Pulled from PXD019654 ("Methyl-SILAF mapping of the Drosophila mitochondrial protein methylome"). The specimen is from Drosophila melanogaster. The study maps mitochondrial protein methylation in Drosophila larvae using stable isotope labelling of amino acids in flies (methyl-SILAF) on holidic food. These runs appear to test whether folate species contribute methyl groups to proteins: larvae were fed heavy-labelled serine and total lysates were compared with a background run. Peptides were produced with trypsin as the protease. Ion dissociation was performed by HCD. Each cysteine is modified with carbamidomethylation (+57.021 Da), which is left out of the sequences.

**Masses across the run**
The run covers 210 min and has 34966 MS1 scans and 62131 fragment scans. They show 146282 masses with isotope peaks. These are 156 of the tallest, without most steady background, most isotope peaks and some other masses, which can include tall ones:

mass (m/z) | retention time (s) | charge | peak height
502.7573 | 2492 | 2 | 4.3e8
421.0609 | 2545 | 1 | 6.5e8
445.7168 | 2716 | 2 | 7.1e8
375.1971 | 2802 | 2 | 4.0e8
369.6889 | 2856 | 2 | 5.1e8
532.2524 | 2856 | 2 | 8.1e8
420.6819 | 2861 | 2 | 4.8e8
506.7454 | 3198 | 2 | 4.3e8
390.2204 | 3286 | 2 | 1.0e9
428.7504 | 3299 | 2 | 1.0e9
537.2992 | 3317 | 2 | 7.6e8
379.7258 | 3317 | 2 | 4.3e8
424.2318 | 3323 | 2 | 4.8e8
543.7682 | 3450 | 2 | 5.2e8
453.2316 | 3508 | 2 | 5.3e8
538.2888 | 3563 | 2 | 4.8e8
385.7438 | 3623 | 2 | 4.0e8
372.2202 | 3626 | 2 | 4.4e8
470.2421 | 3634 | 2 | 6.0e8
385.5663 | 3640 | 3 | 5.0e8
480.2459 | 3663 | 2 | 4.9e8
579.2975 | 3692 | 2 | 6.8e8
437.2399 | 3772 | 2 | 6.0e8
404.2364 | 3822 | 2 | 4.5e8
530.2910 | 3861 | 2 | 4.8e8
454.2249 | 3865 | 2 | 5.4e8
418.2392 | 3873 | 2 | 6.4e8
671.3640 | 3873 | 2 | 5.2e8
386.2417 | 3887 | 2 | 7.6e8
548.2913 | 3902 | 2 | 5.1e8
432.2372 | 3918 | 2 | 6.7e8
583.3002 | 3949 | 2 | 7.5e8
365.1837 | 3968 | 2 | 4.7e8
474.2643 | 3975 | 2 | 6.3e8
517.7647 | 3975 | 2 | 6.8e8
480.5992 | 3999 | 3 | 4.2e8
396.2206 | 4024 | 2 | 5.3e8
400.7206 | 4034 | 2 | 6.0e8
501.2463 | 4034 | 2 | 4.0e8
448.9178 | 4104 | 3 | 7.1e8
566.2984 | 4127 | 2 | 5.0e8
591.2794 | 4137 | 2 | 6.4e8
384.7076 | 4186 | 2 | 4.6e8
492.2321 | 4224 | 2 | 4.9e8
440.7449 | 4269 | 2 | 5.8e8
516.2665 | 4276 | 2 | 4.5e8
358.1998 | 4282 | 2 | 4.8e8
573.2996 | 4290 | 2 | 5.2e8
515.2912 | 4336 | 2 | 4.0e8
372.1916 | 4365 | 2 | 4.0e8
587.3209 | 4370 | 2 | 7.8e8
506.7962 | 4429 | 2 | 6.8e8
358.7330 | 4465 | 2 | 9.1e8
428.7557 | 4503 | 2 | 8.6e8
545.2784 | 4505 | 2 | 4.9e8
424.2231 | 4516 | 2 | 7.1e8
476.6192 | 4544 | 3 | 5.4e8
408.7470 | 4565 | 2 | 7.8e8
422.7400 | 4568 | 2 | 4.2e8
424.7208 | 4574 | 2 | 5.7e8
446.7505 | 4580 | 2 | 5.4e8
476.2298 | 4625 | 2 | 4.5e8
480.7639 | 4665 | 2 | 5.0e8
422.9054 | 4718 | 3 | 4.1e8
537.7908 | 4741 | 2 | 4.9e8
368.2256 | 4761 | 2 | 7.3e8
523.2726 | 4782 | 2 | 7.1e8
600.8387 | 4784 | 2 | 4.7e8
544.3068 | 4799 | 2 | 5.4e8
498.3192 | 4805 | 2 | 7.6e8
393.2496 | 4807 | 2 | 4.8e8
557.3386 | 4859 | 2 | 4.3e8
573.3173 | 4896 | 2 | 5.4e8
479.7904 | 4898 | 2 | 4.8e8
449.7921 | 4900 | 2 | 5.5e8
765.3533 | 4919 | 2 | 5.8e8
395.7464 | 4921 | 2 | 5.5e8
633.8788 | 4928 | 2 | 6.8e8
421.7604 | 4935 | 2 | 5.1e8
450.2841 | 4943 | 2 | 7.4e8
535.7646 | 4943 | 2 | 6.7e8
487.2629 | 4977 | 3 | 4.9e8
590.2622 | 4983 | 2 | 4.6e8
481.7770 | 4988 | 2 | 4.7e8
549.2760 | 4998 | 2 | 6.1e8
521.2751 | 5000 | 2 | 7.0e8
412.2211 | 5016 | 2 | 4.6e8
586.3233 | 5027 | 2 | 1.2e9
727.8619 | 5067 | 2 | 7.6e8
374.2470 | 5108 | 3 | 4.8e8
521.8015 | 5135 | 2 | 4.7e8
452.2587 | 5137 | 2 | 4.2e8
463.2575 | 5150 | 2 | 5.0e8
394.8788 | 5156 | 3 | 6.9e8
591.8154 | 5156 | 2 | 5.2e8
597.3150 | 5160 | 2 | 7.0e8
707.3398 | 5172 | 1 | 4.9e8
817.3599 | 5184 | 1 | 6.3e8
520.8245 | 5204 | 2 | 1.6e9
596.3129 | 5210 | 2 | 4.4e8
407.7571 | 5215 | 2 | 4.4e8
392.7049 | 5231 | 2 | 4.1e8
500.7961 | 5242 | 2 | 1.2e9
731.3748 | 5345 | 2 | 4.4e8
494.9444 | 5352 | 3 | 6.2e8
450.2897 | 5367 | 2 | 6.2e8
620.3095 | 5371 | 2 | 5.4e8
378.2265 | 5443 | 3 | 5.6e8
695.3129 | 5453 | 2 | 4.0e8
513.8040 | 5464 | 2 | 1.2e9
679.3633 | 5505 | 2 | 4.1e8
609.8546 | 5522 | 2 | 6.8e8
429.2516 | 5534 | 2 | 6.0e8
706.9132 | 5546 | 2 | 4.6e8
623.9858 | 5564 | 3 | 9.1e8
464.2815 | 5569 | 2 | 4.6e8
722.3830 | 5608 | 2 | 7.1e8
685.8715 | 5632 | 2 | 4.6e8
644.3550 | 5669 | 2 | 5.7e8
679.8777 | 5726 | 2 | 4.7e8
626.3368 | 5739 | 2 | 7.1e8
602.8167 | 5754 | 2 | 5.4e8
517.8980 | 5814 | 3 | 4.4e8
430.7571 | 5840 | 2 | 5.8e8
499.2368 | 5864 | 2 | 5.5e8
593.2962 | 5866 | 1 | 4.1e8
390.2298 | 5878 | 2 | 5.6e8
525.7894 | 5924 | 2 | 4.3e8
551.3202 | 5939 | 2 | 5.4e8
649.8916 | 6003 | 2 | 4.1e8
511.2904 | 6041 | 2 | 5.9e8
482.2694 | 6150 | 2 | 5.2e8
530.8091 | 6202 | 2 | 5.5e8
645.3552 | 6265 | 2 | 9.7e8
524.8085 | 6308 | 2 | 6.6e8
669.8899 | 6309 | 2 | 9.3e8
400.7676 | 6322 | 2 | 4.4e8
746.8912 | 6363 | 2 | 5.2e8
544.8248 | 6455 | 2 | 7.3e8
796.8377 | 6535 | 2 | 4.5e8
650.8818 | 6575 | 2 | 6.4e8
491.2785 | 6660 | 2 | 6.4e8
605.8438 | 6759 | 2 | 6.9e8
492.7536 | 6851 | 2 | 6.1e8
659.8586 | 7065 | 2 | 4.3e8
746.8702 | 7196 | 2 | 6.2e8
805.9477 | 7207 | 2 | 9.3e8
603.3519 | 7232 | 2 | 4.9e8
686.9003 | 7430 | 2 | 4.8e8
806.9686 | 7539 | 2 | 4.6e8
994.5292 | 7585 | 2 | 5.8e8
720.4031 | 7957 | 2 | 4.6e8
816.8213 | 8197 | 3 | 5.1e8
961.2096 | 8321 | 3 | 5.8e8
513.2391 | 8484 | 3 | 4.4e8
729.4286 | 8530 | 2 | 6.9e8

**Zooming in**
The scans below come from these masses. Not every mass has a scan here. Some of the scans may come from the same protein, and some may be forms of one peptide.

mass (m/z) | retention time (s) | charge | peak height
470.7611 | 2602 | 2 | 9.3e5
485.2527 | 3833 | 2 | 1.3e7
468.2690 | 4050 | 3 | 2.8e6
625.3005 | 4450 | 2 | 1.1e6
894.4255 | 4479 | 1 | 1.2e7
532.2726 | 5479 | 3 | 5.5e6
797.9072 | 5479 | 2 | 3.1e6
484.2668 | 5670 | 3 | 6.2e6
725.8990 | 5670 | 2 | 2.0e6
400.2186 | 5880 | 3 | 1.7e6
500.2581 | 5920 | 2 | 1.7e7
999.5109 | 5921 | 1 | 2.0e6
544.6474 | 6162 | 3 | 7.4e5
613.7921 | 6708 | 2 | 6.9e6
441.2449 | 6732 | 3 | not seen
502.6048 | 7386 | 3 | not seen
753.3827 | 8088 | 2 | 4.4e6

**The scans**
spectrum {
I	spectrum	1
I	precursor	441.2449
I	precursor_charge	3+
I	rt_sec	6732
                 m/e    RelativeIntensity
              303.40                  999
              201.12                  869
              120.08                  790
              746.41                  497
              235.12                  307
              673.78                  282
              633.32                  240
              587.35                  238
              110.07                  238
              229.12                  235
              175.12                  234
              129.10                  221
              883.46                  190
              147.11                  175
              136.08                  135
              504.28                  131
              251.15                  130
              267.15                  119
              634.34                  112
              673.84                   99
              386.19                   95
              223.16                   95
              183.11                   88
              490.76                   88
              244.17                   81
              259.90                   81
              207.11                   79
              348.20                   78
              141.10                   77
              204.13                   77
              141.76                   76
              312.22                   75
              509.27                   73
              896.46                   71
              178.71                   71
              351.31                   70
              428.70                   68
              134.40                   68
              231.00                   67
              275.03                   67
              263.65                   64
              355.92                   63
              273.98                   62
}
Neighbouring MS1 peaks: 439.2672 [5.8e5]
Fragment assignments:
* 110.07 = imm H
* 175.12 = y1
* 201.12 = a2
* 229.12 = b2
* 348.20 = int(LPH)
* 490.76 = y8²⁺
* 504.28 = y4
* 633.32 = y5
* 746.41 = y6
* 883.46 = y7
Best hit: DLLPHLESLER
Conf.: confident, 99%
Protein: Lipid storage droplets surface-binding protein 2 (Lsd-2, Q9VXY7)

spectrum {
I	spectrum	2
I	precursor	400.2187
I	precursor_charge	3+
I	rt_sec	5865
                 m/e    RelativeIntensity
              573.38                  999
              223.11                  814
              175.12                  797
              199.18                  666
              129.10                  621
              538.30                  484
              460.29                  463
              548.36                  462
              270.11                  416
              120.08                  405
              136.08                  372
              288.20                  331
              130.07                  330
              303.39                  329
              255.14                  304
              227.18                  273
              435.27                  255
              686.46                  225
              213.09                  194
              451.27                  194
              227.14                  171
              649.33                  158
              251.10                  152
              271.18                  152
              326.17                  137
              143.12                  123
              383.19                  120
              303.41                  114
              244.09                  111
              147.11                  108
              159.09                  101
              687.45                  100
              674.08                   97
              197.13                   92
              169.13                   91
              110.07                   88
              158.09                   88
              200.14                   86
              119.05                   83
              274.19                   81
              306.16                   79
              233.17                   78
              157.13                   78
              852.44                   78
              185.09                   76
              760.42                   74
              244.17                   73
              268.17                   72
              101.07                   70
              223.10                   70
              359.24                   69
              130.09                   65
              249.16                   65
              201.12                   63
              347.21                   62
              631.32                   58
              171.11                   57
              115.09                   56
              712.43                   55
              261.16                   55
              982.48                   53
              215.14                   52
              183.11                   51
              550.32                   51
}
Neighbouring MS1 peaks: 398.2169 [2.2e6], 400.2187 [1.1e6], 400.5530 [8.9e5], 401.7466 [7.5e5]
Fragment assignments:
* 101.07 = imm Q
* 120.08 = imm F
* 136.08 = imm Y
* 158.09 = y1-NH3
* 159.09 = imm W
* 175.12 = y1
* 183.11 = b2-NH3
* 200.14 = b2
* 271.18 = y2-NH3
* 288.20 = y2
* 347.21 = b3
* 451.27 = y3
* 538.30 = y4
* 649.33 = y5-NH3
* 852.44 = y6
* 982.48 = y7-NH3
Best hit: AKFWQSYIR
Conf.: probable, 95%
Protein: Mf5 protein (Mf, Q9VFC7)

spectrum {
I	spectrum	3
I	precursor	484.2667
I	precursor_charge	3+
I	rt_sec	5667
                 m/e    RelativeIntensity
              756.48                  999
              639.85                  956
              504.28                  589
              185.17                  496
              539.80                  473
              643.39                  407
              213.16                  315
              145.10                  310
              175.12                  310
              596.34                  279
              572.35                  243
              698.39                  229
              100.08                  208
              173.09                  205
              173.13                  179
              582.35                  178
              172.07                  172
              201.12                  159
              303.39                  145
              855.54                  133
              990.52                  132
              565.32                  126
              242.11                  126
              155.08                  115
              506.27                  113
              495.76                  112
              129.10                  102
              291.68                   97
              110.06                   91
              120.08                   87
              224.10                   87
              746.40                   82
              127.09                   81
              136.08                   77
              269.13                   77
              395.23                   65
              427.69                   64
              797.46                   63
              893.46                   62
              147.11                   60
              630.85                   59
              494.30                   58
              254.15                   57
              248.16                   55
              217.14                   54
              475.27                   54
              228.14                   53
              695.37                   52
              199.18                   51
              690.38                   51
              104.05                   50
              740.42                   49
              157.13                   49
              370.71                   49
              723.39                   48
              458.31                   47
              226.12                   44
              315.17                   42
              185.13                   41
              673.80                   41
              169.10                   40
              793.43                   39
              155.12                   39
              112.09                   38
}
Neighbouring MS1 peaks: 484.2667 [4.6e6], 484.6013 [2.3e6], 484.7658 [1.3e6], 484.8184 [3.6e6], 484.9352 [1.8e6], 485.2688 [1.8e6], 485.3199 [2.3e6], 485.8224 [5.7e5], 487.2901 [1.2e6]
Fragment assignments:
* 112.09 = imm R-NH3
* 120.08 = imm F
* 145.10 = a2
* 155.08 = b2-H2O
* 157.13 = int(LA-CO)
* 169.10 = int(AP)
* 173.09 = b2
* 173.13 = int(SL-CO)
* 175.12 = y1
* 185.13 = int(LA)
* 201.12 = int(SL)
* 242.11 = b3-H2O
* 495.76 = y8-NH3²⁺
* 504.28 = y8²⁺
* 506.27 = y4
* 539.80 = y9²⁺
* 596.34 = y10²⁺
* 630.85 = y11-H2O²⁺
* 639.85 = y11²⁺
* 690.38 = y12²⁺
* 746.40 = y6-NH3
* 893.46 = y7-NH3
* 990.52 = y8-NH3
Best hit: ATSLAPFTRPSFR
Conf.: confident, 99%
Protein: Mf5 protein (Mf, Q9VFC7)
Apparently also in the isolation window: GNVGFVFTK, 2+, precursor 484.77. Ions: y1 147.11, b2 172.07, y2 248.16, y3 395.23, y4 494.30, y6 698.39, y7 797.46

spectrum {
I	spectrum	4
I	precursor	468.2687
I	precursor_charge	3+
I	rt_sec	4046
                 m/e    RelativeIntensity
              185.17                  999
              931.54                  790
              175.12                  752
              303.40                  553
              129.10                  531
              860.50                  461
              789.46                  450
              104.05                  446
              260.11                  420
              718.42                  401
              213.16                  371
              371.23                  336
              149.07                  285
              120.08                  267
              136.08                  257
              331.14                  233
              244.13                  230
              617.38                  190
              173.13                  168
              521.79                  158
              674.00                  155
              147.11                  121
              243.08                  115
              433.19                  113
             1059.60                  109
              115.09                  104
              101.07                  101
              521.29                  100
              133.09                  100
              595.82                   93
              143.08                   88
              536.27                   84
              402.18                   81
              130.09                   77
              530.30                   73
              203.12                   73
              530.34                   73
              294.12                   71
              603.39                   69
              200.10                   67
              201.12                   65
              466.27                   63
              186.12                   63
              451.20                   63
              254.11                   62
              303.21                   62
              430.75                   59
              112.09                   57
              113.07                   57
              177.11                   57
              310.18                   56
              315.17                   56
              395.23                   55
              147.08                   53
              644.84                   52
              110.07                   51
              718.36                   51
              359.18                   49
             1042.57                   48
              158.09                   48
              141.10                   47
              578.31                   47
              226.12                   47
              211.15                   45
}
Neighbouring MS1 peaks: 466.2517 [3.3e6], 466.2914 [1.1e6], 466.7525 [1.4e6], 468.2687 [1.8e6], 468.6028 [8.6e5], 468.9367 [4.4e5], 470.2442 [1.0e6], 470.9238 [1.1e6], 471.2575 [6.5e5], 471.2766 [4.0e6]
Fragment assignments:
* 101.07 = imm Q
* 104.05 = imm M
* 112.09 = imm R-NH3
* 115.09 = int(AA-CO)
* 143.08 = int(AA)
* 158.09 = y1-NH3
* 175.12 = y1
* 185.17 = a2
* 200.10 = int(QA)
* 213.16 = b2
* 226.12 = int(AAT-H2O)
* 244.13 = int(AAT)
* 260.11 = int(MQ)
* 303.21 = y2
* 315.17 = int(SNL)
* 331.14 = int(MQA)
* 359.18 = int(VMQ)
* 395.23 = y7²⁺
* 402.18 = int(MQAA)
* 430.75 = y8²⁺
* 466.27 = y9²⁺
* 521.29 = y10-H2O²⁺
* 521.79 = y10-NH3²⁺
* 530.30 = y10²⁺
* 530.34 = y4
* 595.82 = y11²⁺
* 617.38 = y5
* 718.42 = y6
* 789.46 = y7
* 860.50 = y8
* 931.54 = y9
* 1042.57 = y10-NH3
* 1059.60 = y10
Best hit: IVMQAAATSNLKR
Conf.: confident, 99%
Protein: Uncharacterized protein, isoform B (CT19744, A0A0B4K6I6)

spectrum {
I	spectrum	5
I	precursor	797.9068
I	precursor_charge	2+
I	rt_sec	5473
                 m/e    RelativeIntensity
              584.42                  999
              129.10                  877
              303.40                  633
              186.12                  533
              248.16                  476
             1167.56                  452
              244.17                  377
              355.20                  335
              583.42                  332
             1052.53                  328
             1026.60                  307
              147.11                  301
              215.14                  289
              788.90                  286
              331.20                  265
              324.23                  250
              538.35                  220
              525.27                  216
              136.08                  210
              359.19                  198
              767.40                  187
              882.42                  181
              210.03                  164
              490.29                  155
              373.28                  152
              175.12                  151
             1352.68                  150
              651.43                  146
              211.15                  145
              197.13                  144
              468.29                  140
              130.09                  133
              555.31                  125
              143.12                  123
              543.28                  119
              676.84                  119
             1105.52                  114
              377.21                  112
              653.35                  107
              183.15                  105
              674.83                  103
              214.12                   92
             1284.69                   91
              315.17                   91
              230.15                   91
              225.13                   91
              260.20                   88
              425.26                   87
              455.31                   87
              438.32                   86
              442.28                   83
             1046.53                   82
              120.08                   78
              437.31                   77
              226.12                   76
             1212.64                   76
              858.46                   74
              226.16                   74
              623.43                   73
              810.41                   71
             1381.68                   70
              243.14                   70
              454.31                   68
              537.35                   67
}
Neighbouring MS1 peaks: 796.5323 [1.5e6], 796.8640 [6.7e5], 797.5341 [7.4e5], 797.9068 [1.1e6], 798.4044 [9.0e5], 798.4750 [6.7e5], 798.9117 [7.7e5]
Fragment assignments:
* 129.10 = y1-H2O
* 130.09 = y1-NH3
* 136.08 = imm Y
* 147.11 = y1
* 215.14 = a2
* 225.13 = b2-H2O
* 230.15 = y2-H2O
* 243.14 = b2
* 248.16 = y2
* 359.19 = y3-H2O
* 377.21 = y3
* 490.29 = y4
* 525.27 = b5-H2O
* 543.28 = b5
* 653.35 = y5
* 676.84 = y12²⁺
* 767.40 = y6
* 788.90 = parent-H2O²⁺
* 810.41 = b8-H2O
* 882.42 = y7
* 1052.53 = y9
* 1105.52 = b10
* 1167.56 = y10
* 1352.68 = y12
Best hit: ELGKDGLDNYLETK
Conf.: confident, 99%
Protein: Uncharacterized protein, isoform B (CT19744, A0A0B4K6I6)

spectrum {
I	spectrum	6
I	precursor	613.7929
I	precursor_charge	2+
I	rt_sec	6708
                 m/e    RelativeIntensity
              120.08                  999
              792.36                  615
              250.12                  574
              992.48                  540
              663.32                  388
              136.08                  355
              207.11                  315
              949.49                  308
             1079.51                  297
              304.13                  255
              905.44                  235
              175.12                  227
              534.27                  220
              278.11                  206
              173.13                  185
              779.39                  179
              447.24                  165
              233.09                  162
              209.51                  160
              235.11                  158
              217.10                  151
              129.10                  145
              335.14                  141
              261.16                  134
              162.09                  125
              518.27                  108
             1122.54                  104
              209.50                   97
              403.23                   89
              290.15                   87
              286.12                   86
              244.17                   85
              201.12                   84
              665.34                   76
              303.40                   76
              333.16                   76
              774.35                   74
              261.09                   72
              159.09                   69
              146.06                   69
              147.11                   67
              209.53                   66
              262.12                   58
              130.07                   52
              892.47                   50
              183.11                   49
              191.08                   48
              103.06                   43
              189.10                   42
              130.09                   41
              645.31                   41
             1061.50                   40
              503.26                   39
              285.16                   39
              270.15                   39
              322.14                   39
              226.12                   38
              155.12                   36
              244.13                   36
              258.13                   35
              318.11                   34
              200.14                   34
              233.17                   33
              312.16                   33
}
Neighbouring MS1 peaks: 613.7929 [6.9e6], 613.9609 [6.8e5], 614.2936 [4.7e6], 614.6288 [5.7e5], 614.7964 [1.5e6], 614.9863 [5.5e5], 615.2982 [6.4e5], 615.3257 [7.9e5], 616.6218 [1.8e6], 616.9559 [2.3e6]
Fragment assignments:
* 120.08 = imm F
* 173.13 = int(SL-CO)
* 175.12 = y1
* 183.11 = int(SL-H2O)
* 201.12 = int(SL)
* 207.11 = a2
* 217.10 = b2-H2O
* 235.11 = b2
* 290.15 = y2
* 304.13 = b3-H2O
* 322.14 = b3
* 403.23 = y3
* 534.27 = y4
* 645.31 = y5-H2O
* 663.32 = y5
* 774.35 = y6-H2O
* 792.36 = y6
* 905.44 = y7
* 992.48 = y8
* 1061.50 = y9-H2O
* 1079.51 = y9
Best hit: FSSLEEMIDR
Conf.: confident, 99%
Protein: Uncharacterized protein, isoform B (CT19744, A0A0B4K6I6)
Apparently also in the isolation window: NYGINFAWNK, 2+, precursor 613.81. Ions: y1 147.11, y2 261.16, b2 278.11, b3 335.14, y3 447.24, y4 518.27, y5 665.34, y6 779.39, y7 892.47, y8 949.49

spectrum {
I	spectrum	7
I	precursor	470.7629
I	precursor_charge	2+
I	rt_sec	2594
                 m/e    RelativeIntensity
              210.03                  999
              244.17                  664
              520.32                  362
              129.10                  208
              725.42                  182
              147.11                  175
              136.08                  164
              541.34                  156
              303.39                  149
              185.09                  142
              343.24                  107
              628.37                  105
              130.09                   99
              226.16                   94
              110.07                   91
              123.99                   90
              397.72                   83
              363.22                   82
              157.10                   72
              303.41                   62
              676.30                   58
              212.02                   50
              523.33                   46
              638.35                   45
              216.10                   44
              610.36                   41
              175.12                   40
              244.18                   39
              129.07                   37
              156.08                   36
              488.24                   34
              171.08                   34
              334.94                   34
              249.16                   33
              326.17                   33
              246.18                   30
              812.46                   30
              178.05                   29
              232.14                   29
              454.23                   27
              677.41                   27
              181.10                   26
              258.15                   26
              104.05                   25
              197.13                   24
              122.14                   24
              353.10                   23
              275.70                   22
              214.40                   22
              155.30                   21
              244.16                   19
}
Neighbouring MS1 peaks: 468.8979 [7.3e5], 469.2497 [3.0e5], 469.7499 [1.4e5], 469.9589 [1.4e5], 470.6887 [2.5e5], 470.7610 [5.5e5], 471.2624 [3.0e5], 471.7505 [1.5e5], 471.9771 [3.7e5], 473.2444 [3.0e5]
Fragment assignments:
* 129.07 = b2
* 129.10 = y1-H2O
* 130.09 = y1-NH3
* 147.11 = y1
* 216.10 = b3
* 246.18 = y2
* 343.24 = y3
* 363.22 = y7²⁺
* 397.72 = y8-H2O²⁺
* 523.33 = y5-H2O
* 541.34 = y5
* 610.36 = y6-H2O
* 628.37 = y6
* 725.42 = y7
* 812.46 = y8
Best hit: AGSPSPTPVK
Conf.: confident, 99%
Protein: Mf5 protein (Mf, Q9VFC7)

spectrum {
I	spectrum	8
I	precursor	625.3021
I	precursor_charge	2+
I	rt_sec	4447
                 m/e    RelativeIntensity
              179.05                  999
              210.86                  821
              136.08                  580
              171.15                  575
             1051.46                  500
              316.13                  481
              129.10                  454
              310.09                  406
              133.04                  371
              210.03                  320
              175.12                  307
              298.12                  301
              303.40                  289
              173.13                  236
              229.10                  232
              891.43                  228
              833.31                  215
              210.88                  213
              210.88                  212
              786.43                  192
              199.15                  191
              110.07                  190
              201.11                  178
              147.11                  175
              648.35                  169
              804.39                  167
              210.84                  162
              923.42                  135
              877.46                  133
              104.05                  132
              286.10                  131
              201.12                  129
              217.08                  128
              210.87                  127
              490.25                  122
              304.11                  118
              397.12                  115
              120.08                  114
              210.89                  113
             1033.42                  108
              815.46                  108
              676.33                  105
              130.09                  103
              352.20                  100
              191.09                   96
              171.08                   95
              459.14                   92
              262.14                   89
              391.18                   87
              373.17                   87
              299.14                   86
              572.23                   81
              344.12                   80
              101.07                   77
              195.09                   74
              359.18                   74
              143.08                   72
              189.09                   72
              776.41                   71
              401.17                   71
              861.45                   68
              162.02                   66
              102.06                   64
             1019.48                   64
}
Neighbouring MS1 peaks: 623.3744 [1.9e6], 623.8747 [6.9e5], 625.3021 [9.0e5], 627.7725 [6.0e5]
Fragment assignments:
* 102.06 = imm E
* 129.10 = y1-H2O
* 130.09 = y1-NH3
* 133.04 = imm C(cam)
* 147.11 = y1
* 171.15 = a2
* 199.15 = b2
* 262.14 = y2
* 359.18 = b3
* 373.17 = y3-H2O
* 391.18 = y3
* 490.25 = y4
* 676.33 = y5
* 804.39 = y7
* 891.43 = y8
* 1051.46 = y9
Best hit: VVCSGAWVEDK
Conf.: confident, 99%
Protein: Trehalose 6-phosphate phosphatase (Tppl, Q9VM18)

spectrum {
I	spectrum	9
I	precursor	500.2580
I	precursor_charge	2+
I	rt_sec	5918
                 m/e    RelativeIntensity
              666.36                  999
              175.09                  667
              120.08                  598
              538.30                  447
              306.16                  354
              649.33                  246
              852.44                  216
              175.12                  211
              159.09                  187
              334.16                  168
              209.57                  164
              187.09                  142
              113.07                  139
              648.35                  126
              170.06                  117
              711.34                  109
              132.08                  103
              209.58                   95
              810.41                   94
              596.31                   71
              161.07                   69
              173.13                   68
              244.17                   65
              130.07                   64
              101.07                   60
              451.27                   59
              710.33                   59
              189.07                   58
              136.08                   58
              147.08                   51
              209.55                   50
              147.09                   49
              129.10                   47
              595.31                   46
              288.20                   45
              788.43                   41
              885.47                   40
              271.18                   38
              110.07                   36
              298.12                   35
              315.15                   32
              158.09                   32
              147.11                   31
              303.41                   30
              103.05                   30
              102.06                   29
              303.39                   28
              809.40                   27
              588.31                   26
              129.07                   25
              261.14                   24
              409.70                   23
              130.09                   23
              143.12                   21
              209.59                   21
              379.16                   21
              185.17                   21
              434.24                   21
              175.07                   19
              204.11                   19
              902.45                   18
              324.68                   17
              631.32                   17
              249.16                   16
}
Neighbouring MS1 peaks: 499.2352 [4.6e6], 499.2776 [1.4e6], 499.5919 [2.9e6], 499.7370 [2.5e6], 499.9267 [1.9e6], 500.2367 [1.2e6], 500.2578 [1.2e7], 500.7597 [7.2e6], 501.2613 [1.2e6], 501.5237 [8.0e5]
Compared with scan 2, the neutral mass is about 199.13 Da lighter. Recurring here: scan 2's y1, y2, y3, y4 and y6.
Fragment assignments:
* 101.07 = imm Q
* 120.08 = imm F
* 136.08 = imm Y
* 158.09 = y1-NH3
* 159.09 = imm W
* 175.12 = y1
* 261.14 = y4-NH3²⁺
* 271.18 = y2-NH3
* 288.20 = y2
* 306.16 = a2
* 315.15 = int(WQ)
* 324.68 = y5-H2O²⁺
* 334.16 = b2
* 379.16 = int(QSY)
* 434.24 = y3-NH3
* 451.27 = y3
* 538.30 = y4
* 648.35 = y5-H2O
* 649.33 = y5-NH3
* 666.36 = y5
* 852.44 = y6
Best hit: FWQSYIR
Conf.: confident, 99%
Protein: Mf5 protein (Mf, Q9VFC7)

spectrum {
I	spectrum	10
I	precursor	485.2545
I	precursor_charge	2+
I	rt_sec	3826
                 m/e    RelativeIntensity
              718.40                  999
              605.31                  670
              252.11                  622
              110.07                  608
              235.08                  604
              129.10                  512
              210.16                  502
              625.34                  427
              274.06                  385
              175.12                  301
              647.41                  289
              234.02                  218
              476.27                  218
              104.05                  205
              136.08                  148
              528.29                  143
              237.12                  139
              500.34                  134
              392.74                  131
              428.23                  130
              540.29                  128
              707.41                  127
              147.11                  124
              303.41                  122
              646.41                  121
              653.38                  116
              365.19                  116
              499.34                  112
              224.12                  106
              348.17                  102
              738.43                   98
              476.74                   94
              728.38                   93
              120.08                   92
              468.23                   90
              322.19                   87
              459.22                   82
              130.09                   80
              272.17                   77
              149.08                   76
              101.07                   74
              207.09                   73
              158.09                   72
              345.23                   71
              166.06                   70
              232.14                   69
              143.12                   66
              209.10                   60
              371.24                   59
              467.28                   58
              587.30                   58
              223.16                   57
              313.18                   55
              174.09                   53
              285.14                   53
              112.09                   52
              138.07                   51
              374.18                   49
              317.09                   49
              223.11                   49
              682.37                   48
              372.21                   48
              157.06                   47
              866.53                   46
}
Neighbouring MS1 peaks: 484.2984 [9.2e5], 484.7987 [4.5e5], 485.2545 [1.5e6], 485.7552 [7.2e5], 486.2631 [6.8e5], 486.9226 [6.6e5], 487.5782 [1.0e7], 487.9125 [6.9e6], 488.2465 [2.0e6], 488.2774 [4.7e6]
Fragment assignments:
* 104.05 = imm M
* 110.07 = imm H
* 112.09 = imm R-NH3
* 158.09 = y1-NH3
* 175.12 = y1
* 224.12 = a2
* 232.14 = y2
* 235.08 = b2-NH3
* 252.11 = b2
* 345.23 = y3
* 348.17 = b3-NH3
* 365.19 = b3
* 374.18 = int(LEM)
* 428.23 = y7²⁺
* 476.27 = y4
* 476.74 = parent-NH3²⁺
* 587.30 = y5-H2O
* 605.31 = y5
* 718.40 = y6
Best hit: NHLEMIGR
Conf.: confident, 99%
Protein: Mf5 protein (Mf, Q9VFC7)

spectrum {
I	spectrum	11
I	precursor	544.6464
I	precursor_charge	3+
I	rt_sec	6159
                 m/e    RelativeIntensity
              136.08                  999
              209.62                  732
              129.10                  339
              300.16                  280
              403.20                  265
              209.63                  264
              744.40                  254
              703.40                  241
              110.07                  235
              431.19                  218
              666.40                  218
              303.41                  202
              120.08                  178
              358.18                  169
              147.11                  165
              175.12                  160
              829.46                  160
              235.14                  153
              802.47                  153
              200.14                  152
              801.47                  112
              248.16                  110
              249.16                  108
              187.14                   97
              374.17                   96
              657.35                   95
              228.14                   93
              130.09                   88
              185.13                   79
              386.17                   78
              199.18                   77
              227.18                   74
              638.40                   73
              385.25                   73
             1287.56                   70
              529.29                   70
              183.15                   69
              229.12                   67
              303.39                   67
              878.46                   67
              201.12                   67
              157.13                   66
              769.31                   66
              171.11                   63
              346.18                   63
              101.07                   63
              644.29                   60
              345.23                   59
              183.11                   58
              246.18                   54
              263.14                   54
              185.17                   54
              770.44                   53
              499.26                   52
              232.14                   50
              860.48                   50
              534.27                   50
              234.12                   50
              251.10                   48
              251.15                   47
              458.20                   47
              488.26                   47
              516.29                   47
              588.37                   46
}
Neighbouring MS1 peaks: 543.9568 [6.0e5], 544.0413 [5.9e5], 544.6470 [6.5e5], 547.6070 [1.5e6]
Fragment assignments:
* 101.07 = imm Q
* 129.10 = y1-H2O
* 130.09 = y1-NH3
* 136.08 = imm Y
* 147.11 = y1
* 201.12 = a2
* 229.12 = b2
* 246.18 = y2
* 588.37 = y5
* 638.40 = a6
* 666.40 = b6
* 703.40 = y6
* 801.47 = a7
* 802.47 = y7
* 829.46 = b7
Best hit: LDRPIAYVDQTLVK picked at isotope +1
Conf.: confident, 99%
Protein: Lipid storage droplets surface-binding protein 2 (Lsd-2, Q9VXY7)

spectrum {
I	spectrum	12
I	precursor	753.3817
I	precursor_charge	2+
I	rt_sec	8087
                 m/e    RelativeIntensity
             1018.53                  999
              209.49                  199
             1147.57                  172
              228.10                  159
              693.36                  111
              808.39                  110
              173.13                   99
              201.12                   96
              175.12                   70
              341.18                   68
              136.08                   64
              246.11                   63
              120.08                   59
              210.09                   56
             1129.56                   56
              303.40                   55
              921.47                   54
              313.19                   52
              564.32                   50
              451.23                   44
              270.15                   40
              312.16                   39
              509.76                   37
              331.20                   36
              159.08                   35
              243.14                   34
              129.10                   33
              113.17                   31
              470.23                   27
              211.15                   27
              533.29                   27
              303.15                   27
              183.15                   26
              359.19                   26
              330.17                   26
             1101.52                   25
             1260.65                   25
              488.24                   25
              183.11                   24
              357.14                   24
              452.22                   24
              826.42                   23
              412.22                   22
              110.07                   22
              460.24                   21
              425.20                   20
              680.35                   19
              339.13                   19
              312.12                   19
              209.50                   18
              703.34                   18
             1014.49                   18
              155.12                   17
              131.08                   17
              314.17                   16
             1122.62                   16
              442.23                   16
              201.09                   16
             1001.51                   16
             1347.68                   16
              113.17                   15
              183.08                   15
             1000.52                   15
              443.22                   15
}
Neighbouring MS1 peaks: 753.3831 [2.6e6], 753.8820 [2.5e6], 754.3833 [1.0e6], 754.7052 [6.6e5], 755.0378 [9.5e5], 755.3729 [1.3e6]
Fragment assignments:
* 120.08 = imm F
* 131.08 = a2
* 159.08 = b2
* 173.13 = int(SL-CO)
* 175.12 = y1
* 183.11 = int(SL-H2O)
* 183.15 = int(PL-CO)
* 201.12 = int(SL)
* 211.15 = int(PL)
* 228.10 = b3-H2O
* 243.14 = int(LE)
* 246.11 = b3
* 312.16 = int(SLE-H2O)
* 330.17 = int(SLE)
* 331.20 = a4
* 341.18 = b4-H2O
* 359.19 = b4
* 451.23 = y3
* 460.24 = a5
* 470.23 = b5-H2O
* 488.24 = b5
* 509.76 = y8²⁺
* 564.32 = y4
* 693.36 = y5
* 808.39 = y6
* 921.47 = y7
* 1000.52 = y8-H2O
* 1001.51 = y8-NH3
* 1018.53 = y8
* 1129.56 = y9-H2O
* 1147.57 = y9
* 1260.65 = y10
* 1347.68 = y11
Best hit: ASSLEPLDELFER
Conf.: confident, 99%
Protein: Mf5 protein (Mf, Q9VFC7)

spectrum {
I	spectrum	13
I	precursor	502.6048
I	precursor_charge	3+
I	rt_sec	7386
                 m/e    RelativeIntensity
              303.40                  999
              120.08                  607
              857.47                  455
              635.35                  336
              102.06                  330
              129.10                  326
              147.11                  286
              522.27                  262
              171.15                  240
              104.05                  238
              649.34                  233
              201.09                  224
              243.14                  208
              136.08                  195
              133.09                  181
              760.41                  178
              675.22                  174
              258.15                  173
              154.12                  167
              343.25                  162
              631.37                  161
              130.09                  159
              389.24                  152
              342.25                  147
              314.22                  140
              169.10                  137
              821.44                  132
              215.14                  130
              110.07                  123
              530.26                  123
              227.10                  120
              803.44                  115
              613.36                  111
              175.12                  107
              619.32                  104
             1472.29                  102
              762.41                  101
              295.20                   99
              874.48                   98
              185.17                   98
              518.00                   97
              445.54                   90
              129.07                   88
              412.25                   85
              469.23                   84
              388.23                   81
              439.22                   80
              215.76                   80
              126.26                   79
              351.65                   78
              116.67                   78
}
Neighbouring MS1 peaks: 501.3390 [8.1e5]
Fragment assignments:
* 102.06 = imm E
* 104.05 = imm M
* 120.08 = imm F
* 129.10 = y1-H2O
* 130.09 = y1-NH3
* 147.11 = y1
* 258.15 = y2-H2O
* 389.24 = y3
* 469.23 = int(PEEL)
* 613.36 = y5-H2O
* 631.37 = y5
* 649.34 = b5
* 760.41 = y6
* 857.47 = y7
Best hit: FKIEMPEELLEK
Conf.: probable, 90%
Protein: Trehalose 6-phosphate phosphatase (Tppl, Q9VM18)

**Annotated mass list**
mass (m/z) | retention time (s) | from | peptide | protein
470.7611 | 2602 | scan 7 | AGSPSPTPVK | Mf5 protein (Q9VFC7)
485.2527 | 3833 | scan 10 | NHLEMIGR | Mf5 protein (Q9VFC7)
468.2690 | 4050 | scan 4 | IVMQAAATSNLKR | Uncharacterized protein, isoform B (A0A0B4K6I6)
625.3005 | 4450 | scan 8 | VVCSGAWVEDK | Tppl
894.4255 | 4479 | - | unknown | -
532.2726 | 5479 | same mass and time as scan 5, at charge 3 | ELGKDGLDNYLETK | Uncharacterized protein, isoform B (A0A0B4K6I6)
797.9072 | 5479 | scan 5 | ELGKDGLDNYLETK | Uncharacterized protein, isoform B (A0A0B4K6I6)
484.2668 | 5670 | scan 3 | ATSLAPFTRPSFR | Mf5 protein (Q9VFC7)
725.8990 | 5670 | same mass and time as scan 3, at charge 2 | ATSLAPFTRPSFR | Mf5 protein (Q9VFC7)
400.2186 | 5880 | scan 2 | AKFWQSYIR | Mf5 protein (Q9VFC7)
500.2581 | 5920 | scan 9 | FWQSYIR | Mf5 protein (Q9VFC7)
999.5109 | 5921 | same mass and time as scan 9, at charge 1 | FWQSYIR | Mf5 protein (Q9VFC7)
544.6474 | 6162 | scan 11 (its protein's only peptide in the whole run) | LDRPIAYVDQTLVK picked at isotope +1 | Lsd-2 (rests on one peptide)
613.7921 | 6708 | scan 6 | FSSLEEMIDR | Uncharacterized protein, isoform B (A0A0B4K6I6)
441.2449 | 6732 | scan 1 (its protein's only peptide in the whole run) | DLLPHLESLER | Lsd-2 (rests on one peptide)
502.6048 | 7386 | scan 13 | FKIEMPEELLEK | Tppl
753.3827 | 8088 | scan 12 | ASSLEPLDELFER | Mf5 protein (Q9VFC7)

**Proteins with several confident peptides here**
- Scans 1 and 11: 2 peptides of Lipid storage droplets surface-binding protein 2 (Lsd-2, Q9VXY7). These scans cover residues 32-42 and 95-108 of its 352 residues.
- Scans 2, 3, 7, 9, 10 and 12: 6 peptides of Mf5 protein (Mf, Q9VFC7). These scans cover residues 4-11, 19-27, 205-230 and 256-265 of its 365 residues.
- Scans 4, 5 and 6: 3 peptides of Uncharacterized protein, isoform B (CT19744, A0A0B4K6I6). These scans cover residues 264-276, 422-431 and 488-501 of its 508 residues.
- Scans 8 and 13: 2 peptides of Trehalose 6-phosphate phosphatase (Tppl, Q9VM18). These scans cover residues 108-119 and 131-141 of its 276 residues.